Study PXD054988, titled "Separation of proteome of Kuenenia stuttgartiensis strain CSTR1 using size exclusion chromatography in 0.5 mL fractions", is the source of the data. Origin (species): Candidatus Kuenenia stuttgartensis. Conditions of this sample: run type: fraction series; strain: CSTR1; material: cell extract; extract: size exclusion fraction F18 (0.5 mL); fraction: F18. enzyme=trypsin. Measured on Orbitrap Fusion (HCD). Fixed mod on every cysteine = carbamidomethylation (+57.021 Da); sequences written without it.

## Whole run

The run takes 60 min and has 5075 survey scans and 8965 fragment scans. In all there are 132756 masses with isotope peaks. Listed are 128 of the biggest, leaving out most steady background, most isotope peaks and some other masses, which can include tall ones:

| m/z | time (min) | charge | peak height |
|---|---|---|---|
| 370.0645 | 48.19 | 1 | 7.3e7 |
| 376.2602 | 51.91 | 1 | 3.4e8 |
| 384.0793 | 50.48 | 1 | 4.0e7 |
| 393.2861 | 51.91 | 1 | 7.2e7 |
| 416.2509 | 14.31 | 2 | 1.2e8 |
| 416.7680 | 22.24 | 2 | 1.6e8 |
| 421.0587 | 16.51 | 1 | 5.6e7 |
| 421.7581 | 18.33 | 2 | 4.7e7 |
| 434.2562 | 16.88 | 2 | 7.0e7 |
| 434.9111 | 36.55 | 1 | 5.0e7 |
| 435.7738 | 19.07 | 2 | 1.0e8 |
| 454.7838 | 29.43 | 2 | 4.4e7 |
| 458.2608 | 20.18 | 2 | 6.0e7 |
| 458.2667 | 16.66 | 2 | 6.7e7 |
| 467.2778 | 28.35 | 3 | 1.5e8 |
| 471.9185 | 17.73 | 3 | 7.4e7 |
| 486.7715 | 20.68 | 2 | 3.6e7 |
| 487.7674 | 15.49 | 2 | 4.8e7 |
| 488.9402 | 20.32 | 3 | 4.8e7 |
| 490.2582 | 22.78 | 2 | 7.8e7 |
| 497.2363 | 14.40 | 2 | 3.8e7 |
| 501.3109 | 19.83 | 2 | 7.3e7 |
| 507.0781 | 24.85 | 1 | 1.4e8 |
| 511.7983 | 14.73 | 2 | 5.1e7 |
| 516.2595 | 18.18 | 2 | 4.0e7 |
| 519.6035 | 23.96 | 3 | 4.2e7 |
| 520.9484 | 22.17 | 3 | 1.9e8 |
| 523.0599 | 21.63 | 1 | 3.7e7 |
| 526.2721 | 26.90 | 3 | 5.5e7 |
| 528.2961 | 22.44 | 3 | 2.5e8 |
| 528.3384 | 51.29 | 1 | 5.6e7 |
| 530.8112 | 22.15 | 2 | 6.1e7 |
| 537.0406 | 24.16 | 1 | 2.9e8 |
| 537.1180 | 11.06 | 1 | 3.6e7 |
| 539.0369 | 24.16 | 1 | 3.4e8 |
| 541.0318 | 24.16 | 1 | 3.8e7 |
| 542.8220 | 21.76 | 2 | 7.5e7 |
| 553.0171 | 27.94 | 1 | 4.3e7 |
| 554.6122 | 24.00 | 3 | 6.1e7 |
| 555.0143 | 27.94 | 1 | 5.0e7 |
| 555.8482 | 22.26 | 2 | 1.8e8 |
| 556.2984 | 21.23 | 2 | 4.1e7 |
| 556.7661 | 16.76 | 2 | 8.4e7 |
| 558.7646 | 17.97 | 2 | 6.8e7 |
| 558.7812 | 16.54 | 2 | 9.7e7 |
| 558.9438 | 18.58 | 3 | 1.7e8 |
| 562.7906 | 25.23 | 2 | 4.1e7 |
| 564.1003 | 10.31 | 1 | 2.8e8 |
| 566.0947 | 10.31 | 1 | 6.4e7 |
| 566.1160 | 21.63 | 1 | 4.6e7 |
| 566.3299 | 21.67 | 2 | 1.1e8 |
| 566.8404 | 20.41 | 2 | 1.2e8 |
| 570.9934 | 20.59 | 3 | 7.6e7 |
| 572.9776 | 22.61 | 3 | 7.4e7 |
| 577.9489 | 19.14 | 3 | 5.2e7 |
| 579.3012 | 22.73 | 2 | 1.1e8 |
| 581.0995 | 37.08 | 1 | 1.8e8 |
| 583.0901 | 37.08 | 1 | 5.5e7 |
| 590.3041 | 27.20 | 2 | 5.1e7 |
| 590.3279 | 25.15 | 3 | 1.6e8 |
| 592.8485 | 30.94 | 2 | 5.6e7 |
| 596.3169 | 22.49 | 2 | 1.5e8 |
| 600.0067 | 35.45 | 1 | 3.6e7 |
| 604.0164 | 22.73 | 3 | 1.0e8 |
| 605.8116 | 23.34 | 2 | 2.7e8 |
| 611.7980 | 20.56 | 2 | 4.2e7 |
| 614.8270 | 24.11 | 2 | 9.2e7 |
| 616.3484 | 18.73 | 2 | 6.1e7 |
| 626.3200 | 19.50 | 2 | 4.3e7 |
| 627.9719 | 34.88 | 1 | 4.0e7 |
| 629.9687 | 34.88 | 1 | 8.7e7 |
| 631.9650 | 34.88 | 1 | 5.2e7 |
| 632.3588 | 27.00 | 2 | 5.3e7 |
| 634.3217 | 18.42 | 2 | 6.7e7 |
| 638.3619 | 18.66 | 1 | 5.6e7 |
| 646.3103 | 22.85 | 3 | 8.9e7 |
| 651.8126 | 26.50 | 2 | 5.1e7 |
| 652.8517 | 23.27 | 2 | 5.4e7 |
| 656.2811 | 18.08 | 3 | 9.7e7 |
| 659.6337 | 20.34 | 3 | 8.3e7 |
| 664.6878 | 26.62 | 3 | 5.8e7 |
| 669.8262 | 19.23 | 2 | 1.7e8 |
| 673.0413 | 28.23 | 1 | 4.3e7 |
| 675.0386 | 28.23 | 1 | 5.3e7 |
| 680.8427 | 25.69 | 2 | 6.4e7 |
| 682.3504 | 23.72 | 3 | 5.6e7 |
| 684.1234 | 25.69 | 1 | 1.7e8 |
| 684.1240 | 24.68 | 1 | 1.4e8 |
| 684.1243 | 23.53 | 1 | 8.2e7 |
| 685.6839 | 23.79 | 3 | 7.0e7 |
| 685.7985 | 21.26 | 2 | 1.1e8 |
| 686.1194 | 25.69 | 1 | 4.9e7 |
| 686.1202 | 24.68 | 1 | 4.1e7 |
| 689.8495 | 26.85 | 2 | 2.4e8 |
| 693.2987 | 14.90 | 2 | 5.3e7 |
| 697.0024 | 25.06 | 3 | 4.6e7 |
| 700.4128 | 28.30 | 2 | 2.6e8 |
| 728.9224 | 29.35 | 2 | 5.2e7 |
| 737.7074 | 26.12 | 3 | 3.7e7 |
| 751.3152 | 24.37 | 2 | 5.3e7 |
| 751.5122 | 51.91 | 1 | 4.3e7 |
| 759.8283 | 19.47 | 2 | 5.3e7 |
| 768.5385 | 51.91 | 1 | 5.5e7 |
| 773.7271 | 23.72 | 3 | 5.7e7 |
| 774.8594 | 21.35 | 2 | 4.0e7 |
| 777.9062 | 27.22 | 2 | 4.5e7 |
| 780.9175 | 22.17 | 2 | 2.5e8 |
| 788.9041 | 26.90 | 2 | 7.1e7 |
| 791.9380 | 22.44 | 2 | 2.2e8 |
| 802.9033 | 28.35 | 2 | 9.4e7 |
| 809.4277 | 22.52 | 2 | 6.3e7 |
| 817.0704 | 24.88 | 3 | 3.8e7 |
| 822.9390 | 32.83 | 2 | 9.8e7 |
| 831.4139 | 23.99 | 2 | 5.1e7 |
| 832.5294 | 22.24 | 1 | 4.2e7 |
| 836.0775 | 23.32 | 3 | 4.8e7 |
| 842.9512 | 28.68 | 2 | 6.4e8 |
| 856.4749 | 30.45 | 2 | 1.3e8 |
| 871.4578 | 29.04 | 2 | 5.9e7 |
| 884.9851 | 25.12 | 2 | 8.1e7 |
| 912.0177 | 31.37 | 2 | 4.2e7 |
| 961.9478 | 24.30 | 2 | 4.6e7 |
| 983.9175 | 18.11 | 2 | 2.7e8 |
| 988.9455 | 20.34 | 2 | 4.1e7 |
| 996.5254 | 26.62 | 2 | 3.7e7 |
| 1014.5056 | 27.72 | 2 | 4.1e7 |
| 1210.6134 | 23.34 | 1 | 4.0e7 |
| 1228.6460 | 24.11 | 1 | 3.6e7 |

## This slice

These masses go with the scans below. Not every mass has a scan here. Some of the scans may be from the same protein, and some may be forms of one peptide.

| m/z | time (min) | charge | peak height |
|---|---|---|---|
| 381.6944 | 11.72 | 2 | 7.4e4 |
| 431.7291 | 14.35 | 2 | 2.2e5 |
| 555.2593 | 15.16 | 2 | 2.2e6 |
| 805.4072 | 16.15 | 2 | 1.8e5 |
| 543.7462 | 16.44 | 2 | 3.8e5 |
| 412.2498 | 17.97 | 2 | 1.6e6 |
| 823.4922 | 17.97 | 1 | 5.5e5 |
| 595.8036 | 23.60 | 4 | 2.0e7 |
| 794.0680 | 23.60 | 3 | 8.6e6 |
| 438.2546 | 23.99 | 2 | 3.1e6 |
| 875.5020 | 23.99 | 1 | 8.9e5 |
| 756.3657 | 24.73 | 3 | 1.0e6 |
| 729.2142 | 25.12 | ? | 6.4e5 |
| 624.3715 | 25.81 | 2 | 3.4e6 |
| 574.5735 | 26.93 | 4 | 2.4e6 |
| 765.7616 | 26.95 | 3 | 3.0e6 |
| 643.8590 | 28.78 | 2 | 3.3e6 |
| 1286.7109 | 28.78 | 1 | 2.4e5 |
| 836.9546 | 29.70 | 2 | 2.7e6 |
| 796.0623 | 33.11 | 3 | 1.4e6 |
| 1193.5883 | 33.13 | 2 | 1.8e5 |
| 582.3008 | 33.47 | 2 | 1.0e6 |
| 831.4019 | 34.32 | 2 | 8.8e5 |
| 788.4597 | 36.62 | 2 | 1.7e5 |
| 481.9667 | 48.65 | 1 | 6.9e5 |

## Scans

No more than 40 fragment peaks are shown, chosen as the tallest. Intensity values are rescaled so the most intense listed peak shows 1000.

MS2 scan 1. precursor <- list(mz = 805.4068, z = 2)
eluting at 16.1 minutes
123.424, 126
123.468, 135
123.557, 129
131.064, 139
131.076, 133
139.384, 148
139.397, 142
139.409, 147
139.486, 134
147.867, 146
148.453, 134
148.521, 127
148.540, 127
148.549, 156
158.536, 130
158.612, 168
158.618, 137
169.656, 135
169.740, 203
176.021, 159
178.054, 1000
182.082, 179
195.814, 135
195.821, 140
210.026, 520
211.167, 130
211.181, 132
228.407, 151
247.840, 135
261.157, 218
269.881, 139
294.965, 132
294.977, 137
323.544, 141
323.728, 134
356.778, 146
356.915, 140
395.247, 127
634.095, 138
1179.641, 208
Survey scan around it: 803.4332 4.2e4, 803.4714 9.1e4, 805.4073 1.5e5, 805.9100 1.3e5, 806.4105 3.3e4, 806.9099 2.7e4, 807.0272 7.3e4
Matched peaks:
mz,ion
261.16,y2
1179.64,y10
Best match: ATEEGYTKVEQINK (50%); alternatively something else (50%)
From: Uncharacterized protein (kustd1664, Q1PZ99, Kuenenia stuttgartiensis), if the peptide is right

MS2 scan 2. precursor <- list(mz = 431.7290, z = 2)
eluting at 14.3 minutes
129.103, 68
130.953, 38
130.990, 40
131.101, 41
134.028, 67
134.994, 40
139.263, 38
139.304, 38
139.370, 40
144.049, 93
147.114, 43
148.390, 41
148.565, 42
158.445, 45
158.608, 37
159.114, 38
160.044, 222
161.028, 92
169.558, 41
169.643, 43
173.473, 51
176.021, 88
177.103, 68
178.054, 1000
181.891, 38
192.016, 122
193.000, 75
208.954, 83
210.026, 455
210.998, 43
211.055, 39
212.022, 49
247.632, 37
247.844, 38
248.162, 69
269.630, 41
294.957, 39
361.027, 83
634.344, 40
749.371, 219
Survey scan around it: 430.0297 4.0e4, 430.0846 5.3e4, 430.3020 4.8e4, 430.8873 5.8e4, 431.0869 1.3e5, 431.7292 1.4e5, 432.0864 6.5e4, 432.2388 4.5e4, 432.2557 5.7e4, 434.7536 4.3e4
Matched peaks: nothing assigned
Best match: none found

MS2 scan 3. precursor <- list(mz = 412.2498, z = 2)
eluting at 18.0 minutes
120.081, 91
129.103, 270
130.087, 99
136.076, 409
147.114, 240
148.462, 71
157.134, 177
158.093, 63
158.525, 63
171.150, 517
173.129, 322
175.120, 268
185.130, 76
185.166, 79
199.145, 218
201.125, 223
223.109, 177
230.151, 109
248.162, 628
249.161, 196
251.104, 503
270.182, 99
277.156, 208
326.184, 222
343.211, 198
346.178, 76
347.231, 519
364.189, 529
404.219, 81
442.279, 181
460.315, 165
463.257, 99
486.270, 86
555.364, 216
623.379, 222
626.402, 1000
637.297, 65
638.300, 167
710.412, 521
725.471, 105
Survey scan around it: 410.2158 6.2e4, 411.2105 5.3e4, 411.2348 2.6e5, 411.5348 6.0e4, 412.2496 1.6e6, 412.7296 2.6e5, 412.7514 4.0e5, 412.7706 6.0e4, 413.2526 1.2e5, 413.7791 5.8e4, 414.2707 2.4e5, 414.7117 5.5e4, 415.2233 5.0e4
Matched peaks:
mz,ion
147.11,y1
248.16,y2
347.23,y3
460.32,y4
623.38,y5
710.41,y6
201.13,b2
364.19,b3
129.10,y1-H2O
130.09,y1-NH3
230.15,y2-H2O
346.18,b3-H2O
173.13,a2
223.11,internal-SY-CO
249.16,internal-YI-CO
251.10,internal-SY
277.16,internal-YI
463.26,internal-SYIV
136.08,Imm-Y
Best match: ISYIVTK (99%)
From: Ferrous iron transporter FeoA-like domain-containing protein (KsCSTR_32230, A0A2C9CAT4, Kuenenia stuttgartiensis)

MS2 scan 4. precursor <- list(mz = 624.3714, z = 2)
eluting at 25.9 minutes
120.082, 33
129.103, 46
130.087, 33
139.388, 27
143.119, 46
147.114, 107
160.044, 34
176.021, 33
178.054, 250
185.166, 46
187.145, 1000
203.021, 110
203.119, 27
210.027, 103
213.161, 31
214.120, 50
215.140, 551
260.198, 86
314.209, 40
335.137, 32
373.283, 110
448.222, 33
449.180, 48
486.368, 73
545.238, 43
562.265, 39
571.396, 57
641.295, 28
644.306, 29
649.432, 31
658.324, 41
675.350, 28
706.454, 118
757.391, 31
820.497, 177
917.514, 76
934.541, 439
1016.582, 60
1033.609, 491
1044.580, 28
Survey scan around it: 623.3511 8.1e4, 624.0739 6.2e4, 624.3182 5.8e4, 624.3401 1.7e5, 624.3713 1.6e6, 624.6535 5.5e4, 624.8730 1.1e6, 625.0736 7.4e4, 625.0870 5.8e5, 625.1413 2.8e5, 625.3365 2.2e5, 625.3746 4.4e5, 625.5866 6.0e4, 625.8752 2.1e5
Matched peaks:
mz,ion
147.11,y1
260.20,y2
373.28,y3
486.37,y4
649.43,y5
706.45,y6
820.50,y7
934.54,y8
1033.61,y9
215.14,b2
314.21,b3
129.10,y1-H2O
130.09,y1-NH3
917.51,y8-NH3
1016.58,y9-NH3
187.15,a2
185.17,internal-LV-CO
213.16,internal-LV
214.12,internal-VN
335.14,internal-NGY
448.22,internal-NGYI
449.18,internal-NNGY
Best match: TLVNNGYILLK (99%)
From: Ferrous iron transporter FeoA-like domain-containing protein (KsCSTR_32230, A0A2C9CAT4, Kuenenia stuttgartiensis)

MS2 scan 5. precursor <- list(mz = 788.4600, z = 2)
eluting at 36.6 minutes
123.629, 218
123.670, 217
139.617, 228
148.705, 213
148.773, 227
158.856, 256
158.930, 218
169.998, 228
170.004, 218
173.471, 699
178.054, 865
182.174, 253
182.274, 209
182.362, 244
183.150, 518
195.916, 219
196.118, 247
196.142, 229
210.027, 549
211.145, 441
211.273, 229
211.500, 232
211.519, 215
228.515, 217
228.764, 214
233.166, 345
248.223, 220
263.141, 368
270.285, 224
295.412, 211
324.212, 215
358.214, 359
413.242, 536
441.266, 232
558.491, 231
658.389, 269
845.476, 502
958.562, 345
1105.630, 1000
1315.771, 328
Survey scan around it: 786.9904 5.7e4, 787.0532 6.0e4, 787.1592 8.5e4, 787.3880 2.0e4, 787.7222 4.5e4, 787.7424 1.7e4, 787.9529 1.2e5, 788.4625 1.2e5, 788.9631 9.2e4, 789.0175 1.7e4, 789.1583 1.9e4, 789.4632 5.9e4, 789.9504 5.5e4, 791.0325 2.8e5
Matched peaks:
mz,ion
845.48,y8
958.56,y9
1105.63,y10
1315.77,y12
658.39,y12^2
358.21,b3
233.17,a2
413.24,internal-IEGL
Best match: FIPLFITNAIEGLK (90%)
From: dTDP-glucose 4,6-dehydratase (Rmlb, Q1Q3G8, Kuenenia stuttgartiensis)

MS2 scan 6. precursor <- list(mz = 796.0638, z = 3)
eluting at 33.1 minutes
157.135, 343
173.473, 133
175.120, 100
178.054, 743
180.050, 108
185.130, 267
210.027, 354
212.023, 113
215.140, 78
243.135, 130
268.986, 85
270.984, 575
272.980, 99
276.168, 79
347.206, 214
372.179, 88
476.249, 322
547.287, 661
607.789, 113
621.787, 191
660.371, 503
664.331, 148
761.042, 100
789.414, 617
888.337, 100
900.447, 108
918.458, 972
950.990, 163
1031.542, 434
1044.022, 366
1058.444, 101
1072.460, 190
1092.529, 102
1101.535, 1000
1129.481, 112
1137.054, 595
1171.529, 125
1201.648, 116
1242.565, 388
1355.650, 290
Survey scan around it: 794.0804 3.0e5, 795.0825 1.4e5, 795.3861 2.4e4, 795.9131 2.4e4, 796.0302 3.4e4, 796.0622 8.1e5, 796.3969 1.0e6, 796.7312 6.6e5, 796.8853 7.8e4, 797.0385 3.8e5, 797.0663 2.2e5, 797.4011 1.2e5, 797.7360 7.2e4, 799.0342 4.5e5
Matched peaks:
mz,ion
175.12,y1
276.17,y2
347.21,y3
476.25,y4
547.29,y5
660.37,y6
789.41,y7
918.46,y8
1031.54,y9
1201.65,y11
950.99,y17^2
1044.02,y19^2
1101.54,y20^2
1137.05,y21^2
185.13,b2
1072.46,b10
1242.57,b12
621.79,b12^2
1355.65,b13
900.45,y8-H2O
1092.53,y20-H2O^2
157.14,a2
215.14,internal-LE-CO
243.14,internal-LE
372.18,internal-LEE
Best match: IAN[+0.9840]GEGEREDIGLLEELAEATR (99%)
From: Strongly similar to proton-translocating NADH dehydrogenase I, 51 kDa subunit (NuoF) (nuoF_2, A0A2C9CDQ2, Kuenenia stuttgartiensis)

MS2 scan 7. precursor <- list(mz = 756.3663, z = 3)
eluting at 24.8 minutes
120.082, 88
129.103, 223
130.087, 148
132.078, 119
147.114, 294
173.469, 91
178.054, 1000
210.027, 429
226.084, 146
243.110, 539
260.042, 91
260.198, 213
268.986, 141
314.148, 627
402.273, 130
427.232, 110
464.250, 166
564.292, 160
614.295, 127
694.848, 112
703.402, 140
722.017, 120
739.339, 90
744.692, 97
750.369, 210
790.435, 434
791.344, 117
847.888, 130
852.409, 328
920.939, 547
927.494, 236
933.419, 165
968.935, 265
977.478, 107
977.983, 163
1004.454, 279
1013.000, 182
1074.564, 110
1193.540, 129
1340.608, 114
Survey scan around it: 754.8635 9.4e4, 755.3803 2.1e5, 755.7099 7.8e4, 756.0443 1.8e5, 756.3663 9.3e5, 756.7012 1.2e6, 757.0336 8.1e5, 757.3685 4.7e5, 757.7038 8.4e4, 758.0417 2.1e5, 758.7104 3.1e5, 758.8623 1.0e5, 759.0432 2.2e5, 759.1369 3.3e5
Matched peaks:
mz,ion
147.11,y1
260.20,y2
402.27,y4
703.40,y7
790.44,y8
927.49,y9
464.25,y9^2
1074.56,y10
694.85,y13^2
852.41,y15^2
920.94,y16^2
977.48,y17^2
1013.00,y18^2
243.11,b2
314.15,b3
427.23,b4
564.29,b5
750.37,b6
1193.54,b10
1340.61,b11
739.34,b12^2
933.42,b16^2
968.94,b17^2
1004.45,b18^2
129.10,y1-H2O
130.09,y1-NH3
226.08,b2-NH3
120.08,Imm-F
977.98,y17^2+i
Best match: NQAIHWEEGQFHSATEAALK (99%)
From: Uncharacterized protein (kustd1664, Q1PZ99, Kuenenia stuttgartiensis)

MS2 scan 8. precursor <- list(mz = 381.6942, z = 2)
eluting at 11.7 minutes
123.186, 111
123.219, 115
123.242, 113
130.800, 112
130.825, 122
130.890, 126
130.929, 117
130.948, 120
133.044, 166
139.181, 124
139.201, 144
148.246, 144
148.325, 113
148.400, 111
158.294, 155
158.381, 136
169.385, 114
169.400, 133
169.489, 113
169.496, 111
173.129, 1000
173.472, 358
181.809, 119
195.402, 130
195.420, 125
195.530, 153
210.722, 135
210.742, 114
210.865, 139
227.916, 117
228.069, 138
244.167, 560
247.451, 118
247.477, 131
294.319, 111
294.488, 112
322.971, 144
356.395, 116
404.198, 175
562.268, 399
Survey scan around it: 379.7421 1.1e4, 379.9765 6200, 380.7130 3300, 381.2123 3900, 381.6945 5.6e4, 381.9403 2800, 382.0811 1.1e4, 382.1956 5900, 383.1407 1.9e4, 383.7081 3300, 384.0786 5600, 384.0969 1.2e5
Matched peaks:
mz,ion
244.17,y2
404.20,y3
562.27,y5
173.13,a2
133.04,Imm-C(cam)
Best match: SLSACPK (45%); alternatively something else (55%)
From: Uncharacterized protein (kustd1664, Q1PZ99, Kuenenia stuttgartiensis), if the peptide is right

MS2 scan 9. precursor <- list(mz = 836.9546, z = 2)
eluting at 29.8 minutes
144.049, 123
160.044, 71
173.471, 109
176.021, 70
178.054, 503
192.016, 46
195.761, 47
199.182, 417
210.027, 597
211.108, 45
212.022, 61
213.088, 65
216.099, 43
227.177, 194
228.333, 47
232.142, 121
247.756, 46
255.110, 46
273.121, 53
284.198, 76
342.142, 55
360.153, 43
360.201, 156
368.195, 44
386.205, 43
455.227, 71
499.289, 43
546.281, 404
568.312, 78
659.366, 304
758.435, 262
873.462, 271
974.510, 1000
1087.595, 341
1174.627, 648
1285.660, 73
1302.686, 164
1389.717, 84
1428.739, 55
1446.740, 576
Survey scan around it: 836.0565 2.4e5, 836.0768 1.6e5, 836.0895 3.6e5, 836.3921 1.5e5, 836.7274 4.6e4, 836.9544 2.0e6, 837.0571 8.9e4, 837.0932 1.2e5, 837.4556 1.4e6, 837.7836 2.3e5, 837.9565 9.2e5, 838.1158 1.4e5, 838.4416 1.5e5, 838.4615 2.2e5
Matched peaks:
mz,ion
232.14,y2
360.20,y3
546.28,y4
659.37,y5
758.44,y6
873.46,y7
974.51,y8
1087.60,y9
1174.63,y10
1302.69,y11
1389.72,y12
1446.74,y13
227.18,b2
284.20,b3
499.29,b5
1285.66,y11-NH3
1428.74,y13-H2O
568.31,b6-H2O
199.18,a2
216.10,internal-SQ
255.11,internal-GSQ-H2O
273.12,internal-GSQ
360.15,internal-GSQS
386.21,internal-IGSQ
Best match: LIGSQSITDVIWQGR (99%)
From: Uncharacterized protein (kustd1664, Q1PZ99, Kuenenia stuttgartiensis)

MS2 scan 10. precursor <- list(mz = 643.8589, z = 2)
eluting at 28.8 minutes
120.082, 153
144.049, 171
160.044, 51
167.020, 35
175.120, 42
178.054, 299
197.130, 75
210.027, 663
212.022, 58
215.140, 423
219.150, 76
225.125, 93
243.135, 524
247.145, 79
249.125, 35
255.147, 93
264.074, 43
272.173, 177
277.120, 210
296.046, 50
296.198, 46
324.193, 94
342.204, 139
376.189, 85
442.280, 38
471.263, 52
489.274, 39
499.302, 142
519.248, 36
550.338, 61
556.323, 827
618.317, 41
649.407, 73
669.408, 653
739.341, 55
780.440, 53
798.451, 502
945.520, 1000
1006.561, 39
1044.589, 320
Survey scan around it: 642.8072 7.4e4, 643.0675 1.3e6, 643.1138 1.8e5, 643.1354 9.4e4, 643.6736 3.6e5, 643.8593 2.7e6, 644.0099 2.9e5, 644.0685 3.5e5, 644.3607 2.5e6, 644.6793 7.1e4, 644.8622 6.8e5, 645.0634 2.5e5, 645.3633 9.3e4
Matched peaks:
mz,ion
175.12,y1
272.17,y2
442.28,y4
499.30,y5
556.32,y6
669.41,y7
798.45,y8
945.52,y9
1044.59,y10
243.14,b2
342.20,b3
489.27,b4
618.32,b5
255.15,y2-NH3
780.44,y8-H2O
225.13,b2-H2O
324.19,b3-H2O
471.26,b4-H2O
215.14,a2
219.15,internal-VF-CO
247.15,internal-VF
249.13,internal-FE-CO
277.12,internal-FE
376.19,internal-VFE
120.08,Imm-F
Best match: ELVFEIGGGIPR (99%)
From: Strongly similar to proton-translocating NADH dehydrogenase I, 51 kDa subunit (NuoF) (nuoF_2, A0A2C9CDQ2, Kuenenia stuttgartiensis)

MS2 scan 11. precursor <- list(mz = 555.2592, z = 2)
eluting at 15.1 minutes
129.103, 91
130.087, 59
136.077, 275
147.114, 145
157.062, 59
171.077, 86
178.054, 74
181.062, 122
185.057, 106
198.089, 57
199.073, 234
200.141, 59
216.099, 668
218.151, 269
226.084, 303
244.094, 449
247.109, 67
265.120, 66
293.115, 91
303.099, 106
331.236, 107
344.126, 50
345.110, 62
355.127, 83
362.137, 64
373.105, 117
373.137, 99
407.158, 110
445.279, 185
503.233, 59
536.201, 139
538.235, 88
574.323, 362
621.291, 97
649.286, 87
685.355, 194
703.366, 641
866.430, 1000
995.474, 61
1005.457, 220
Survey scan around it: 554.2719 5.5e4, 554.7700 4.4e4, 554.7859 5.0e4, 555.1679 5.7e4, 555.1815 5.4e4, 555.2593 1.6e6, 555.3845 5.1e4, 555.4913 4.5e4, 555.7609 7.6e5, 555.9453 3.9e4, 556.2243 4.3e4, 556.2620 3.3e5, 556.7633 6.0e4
Matched peaks:
mz,ion
147.11,y1
218.15,y2
331.24,y3
445.28,y4
574.32,y5
703.37,y6
866.43,y7
995.47,y8
244.09,b2
407.16,b3
536.20,b4
129.10,y1-H2O
130.09,y1-NH3
200.14,y2-H2O
685.36,y6-H2O
226.08,b2-H2O
216.10,a2
265.12,internal-EY-CO
293.12,internal-EY
355.13,internal-EEN-H2O
373.14,internal-EEN
136.08,Imm-Y
Best match: NEYEENIAK (99%)
From: Strongly similar to proton-translocating NADH dehydrogenase I, 51 kDa subunit (NuoF) (nuoF_2, A0A2C9CDQ2, Kuenenia stuttgartiensis)

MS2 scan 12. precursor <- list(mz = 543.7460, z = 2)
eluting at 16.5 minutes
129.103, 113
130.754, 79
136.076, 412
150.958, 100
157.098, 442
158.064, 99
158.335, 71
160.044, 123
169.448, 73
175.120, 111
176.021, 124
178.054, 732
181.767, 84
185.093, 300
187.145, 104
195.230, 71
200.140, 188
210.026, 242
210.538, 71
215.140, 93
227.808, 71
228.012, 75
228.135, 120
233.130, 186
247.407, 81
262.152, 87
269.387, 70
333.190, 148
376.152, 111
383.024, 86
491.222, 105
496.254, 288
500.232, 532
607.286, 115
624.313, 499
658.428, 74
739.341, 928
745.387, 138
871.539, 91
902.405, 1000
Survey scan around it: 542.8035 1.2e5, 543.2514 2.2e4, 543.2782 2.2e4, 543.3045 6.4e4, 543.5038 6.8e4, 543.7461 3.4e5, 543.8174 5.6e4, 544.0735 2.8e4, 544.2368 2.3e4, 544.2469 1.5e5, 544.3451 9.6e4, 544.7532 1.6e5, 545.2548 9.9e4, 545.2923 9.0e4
Matched peaks:
mz,ion
175.12,y1
262.15,y2
333.19,y3
496.25,y4
624.31,y5
739.34,y6
902.41,y7
500.23,y8^2
185.09,b2
607.29,y5-NH3
157.10,a2
376.15,internal-PYD
136.08,Imm-Y
Best match: SPYDQYASR (99%)
From: Uncharacterized protein (kustd1664, Q1PZ99, Kuenenia stuttgartiensis)

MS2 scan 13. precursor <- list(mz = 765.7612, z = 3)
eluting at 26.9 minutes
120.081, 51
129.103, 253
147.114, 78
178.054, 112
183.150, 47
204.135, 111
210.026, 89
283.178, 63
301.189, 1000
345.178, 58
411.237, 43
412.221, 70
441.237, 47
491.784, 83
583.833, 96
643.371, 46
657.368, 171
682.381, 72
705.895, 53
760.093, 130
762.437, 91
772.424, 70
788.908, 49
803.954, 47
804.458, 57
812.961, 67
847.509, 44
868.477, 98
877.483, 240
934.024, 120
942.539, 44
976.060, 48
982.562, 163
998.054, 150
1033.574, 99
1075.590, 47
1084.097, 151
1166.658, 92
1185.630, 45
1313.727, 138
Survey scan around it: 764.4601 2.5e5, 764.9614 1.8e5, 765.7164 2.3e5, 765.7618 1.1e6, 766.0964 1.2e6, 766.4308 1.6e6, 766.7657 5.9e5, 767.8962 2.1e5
Matched peaks:
mz,ion
147.11,y1
204.14,y2
301.19,y3
772.42,y7
982.56,y9
491.78,y9^2
847.51,y15^2
976.06,y17^2
1033.57,y18^2
1084.10,y19^2
345.18,b3
1166.66,b10
583.83,b10^2
1313.73,b11
657.37,b11^2
705.90,b12^2
762.44,b13^2
812.96,b14^2
877.48,b15^2
934.02,b16^2
998.05,b17^2
129.10,y1-H2O
283.18,y3-H2O
411.24,y4-H2O
412.22,y4-NH3
868.48,y8-NH3
1075.59,y19-NH3^2
803.95,b14-H2O^2
760.09,parent-NH3^3
441.24,internal-PLTE
682.38,internal-PLTELQ
120.08,Imm-F
804.46,b14-H2O^2+i
Best match: KTDQEIRPVVFPLTELQPGK (99%)
From: Ferrous iron transporter FeoA-like domain-containing protein (KsCSTR_32230, A0A2C9CAT4, Kuenenia stuttgartiensis)

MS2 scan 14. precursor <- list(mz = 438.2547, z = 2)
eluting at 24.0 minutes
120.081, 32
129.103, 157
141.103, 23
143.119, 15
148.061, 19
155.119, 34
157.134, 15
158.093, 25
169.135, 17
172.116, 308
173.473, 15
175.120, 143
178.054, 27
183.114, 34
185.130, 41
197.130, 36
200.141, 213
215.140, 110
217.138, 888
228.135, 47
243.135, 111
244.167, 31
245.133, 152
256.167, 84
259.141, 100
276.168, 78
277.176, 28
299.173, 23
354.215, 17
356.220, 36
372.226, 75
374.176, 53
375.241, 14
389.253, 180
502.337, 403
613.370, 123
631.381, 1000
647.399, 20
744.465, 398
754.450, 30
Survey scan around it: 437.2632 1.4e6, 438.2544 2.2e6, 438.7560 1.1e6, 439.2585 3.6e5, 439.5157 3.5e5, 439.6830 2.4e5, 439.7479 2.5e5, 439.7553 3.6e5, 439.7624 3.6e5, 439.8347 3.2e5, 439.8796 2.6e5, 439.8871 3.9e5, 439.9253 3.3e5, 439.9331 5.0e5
Matched peaks:
mz,ion
175.12,y1
276.17,y2
389.25,y3
502.34,y4
631.38,y5
744.47,y6
245.13,b2
374.18,b3
158.09,y1-NH3
259.14,y2-NH3
372.23,y3-NH3
613.37,y5-H2O
217.14,a2
197.13,internal-LT-H2O
215.14,internal-LT
243.14,internal-LE
356.22,internal-LEI
Best match: MLEILTR (99%)
From: Strongly similar to proton-translocating NADH dehydrogenase I, 51 kDa subunit (NuoF) (nuoF_2, A0A2C9CDQ2, Kuenenia stuttgartiensis)

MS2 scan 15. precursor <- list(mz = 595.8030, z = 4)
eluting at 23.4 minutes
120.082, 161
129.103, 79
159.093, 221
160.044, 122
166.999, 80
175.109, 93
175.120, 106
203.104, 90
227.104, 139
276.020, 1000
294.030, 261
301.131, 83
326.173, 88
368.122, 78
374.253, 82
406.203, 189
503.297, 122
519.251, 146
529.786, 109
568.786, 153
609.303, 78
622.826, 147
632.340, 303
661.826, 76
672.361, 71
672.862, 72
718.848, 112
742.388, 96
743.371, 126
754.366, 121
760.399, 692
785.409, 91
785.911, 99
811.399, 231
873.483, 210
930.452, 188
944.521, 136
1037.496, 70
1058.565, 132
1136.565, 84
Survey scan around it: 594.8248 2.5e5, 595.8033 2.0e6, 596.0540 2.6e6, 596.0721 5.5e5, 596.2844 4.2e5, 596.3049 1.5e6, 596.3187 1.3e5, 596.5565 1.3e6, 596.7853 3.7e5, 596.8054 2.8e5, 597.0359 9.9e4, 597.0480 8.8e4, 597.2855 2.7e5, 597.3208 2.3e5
Matched peaks:
mz,ion
175.12,y1
374.25,y3
503.30,y4
632.34,y5
760.40,y6
873.48,y7
944.52,y8
1058.57,y9
529.79,y9^2
622.83,y10^2
672.36,y11^2
785.41,y13^2
203.10,b2
811.40,b7
406.20,b7^2
1037.50,b9
519.25,b9^2
1136.57,b10
568.79,b10^2
661.83,b11^2
718.85,b12^2
754.37,b13^2
742.39,y6-H2O
743.37,y6-NH3
930.45,b16-H2O^2
175.11,a2
227.10,internal-PE
301.13,internal-WN
326.17,internal-PEV
368.12,internal-HDD
159.09,Imm-W
672.86,y11^2+i
785.91,y13^2+i
Best match: TTLKHDDPEVWNAIQEEAKR (99%)
From: Serine hydroxymethyltransferase (glyA, A0A2C9CE24, Kuenenia stuttgartiensis)

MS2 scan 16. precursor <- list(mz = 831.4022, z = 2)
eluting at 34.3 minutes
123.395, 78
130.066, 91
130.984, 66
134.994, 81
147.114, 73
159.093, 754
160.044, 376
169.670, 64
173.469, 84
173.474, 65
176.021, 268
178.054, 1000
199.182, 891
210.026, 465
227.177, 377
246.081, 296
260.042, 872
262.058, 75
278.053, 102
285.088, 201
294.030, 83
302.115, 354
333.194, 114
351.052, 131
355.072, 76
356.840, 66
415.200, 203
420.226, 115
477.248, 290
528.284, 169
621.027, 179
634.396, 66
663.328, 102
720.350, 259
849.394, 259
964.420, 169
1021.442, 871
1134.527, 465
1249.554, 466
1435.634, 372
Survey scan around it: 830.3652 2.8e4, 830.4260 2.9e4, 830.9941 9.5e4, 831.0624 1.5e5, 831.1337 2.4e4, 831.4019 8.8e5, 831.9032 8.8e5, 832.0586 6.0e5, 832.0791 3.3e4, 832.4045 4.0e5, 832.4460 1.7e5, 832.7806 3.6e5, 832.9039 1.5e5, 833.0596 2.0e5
Matched peaks: nothing assigned
Best match: no confident match

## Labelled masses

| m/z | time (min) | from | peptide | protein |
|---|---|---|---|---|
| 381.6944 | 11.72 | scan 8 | SLSACPK (only a guess) | Uncharacterized protein (Q1PZ99), if the peptide is right |
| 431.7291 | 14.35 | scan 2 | unlabelled | - |
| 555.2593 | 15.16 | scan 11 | NEYEENIAK | Strongly similar to proton-translocating NADH dehydrogenase I, 51 kDa subunit (NuoF) (A0A2C9CDQ2) |
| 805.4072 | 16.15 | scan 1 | ATEEGYTKVEQINK (only a guess) | Uncharacterized protein (Q1PZ99), if the peptide is right |
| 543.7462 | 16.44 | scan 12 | SPYDQYASR | Uncharacterized protein (Q1PZ99) |
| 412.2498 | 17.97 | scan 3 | ISYIVTK | Ferrous iron transporter FeoA-like domain-containing protein (A0A2C9CAT4) |
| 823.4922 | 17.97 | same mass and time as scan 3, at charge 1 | ISYIVTK | Ferrous iron transporter FeoA-like domain-containing protein (A0A2C9CAT4) |
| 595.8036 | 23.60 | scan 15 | TTLKHDDPEVWNAIQEEAKR | glyA |
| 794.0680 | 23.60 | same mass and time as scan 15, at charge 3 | TTLKHDDPEVWNAIQEEAKR | glyA |
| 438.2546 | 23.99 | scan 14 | MLEILTR | Strongly similar to proton-translocating NADH dehydrogenase I, 51 kDa subunit (NuoF) (A0A2C9CDQ2) |
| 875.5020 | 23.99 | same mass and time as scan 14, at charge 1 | MLEILTR | Strongly similar to proton-translocating NADH dehydrogenase I, 51 kDa subunit (NuoF) (A0A2C9CDQ2) |
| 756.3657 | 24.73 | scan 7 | NQAIHWEEGQFHSATEAALK | Uncharacterized protein (Q1PZ99) |
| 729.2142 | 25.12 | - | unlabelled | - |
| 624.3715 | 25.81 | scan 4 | TLVNNGYILLK | Ferrous iron transporter FeoA-like domain-containing protein (A0A2C9CAT4) |
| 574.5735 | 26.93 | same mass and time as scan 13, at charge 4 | KTDQEIRPVVFPLTELQPGK | Ferrous iron transporter FeoA-like domain-containing protein (A0A2C9CAT4) |
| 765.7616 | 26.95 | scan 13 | KTDQEIRPVVFPLTELQPGK | Ferrous iron transporter FeoA-like domain-containing protein (A0A2C9CAT4) |
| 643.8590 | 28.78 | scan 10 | ELVFEIGGGIPR | Strongly similar to proton-translocating NADH dehydrogenase I, 51 kDa subunit (NuoF) (A0A2C9CDQ2) |
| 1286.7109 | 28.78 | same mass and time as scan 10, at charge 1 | ELVFEIGGGIPR | Strongly similar to proton-translocating NADH dehydrogenase I, 51 kDa subunit (NuoF) (A0A2C9CDQ2) |
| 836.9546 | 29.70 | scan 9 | LIGSQSITDVIWQGR | Uncharacterized protein (Q1PZ99) |
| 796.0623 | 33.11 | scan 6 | IAN[+0.9840]GEGEREDIGLLEELAEATR | Strongly similar to proton-translocating NADH dehydrogenase I, 51 kDa subunit (NuoF) (A0A2C9CDQ2) |
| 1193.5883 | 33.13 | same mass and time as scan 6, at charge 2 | IAN[+0.9840]GEGEREDIGLLEELAEATR | Strongly similar to proton-translocating NADH dehydrogenase I, 51 kDa subunit (NuoF) (A0A2C9CDQ2) |
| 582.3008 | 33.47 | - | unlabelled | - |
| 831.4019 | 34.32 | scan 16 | unlabelled | - |
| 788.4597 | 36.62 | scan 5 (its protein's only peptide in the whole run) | FIPLFITNAIEGLK | Rmlb (rests on one peptide) |
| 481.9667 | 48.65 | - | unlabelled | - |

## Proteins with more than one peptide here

- Scans 3, 4 and 13: 3 peptides of Ferrous iron transporter FeoA-like domain-containing protein (KsCSTR_32230, A0A2C9CAT4, Kuenenia stuttgartiensis). These scans cover residues 50-60, 142-161 and 165-171 of its 223 residues.
- Scans 6, 10, 11 and 14: 4 peptides of Strongly similar to proton-translocating NADH dehydrogenase I, 51 kDa subunit (NuoF) (nuoF_2, A0A2C9CDQ2, Kuenenia stuttgartiensis). These scans cover residues 394-405, 486-514 and 538-546 of its 550 residues.
- Scans 7, 9 and 12: 3 peptides of Uncharacterized protein (kustd1664, Q1PZ99, Kuenenia stuttgartiensis). These scans cover residues 140-174 and 182-190 of its 217 residues. Scans 1 and 8 may belong here too.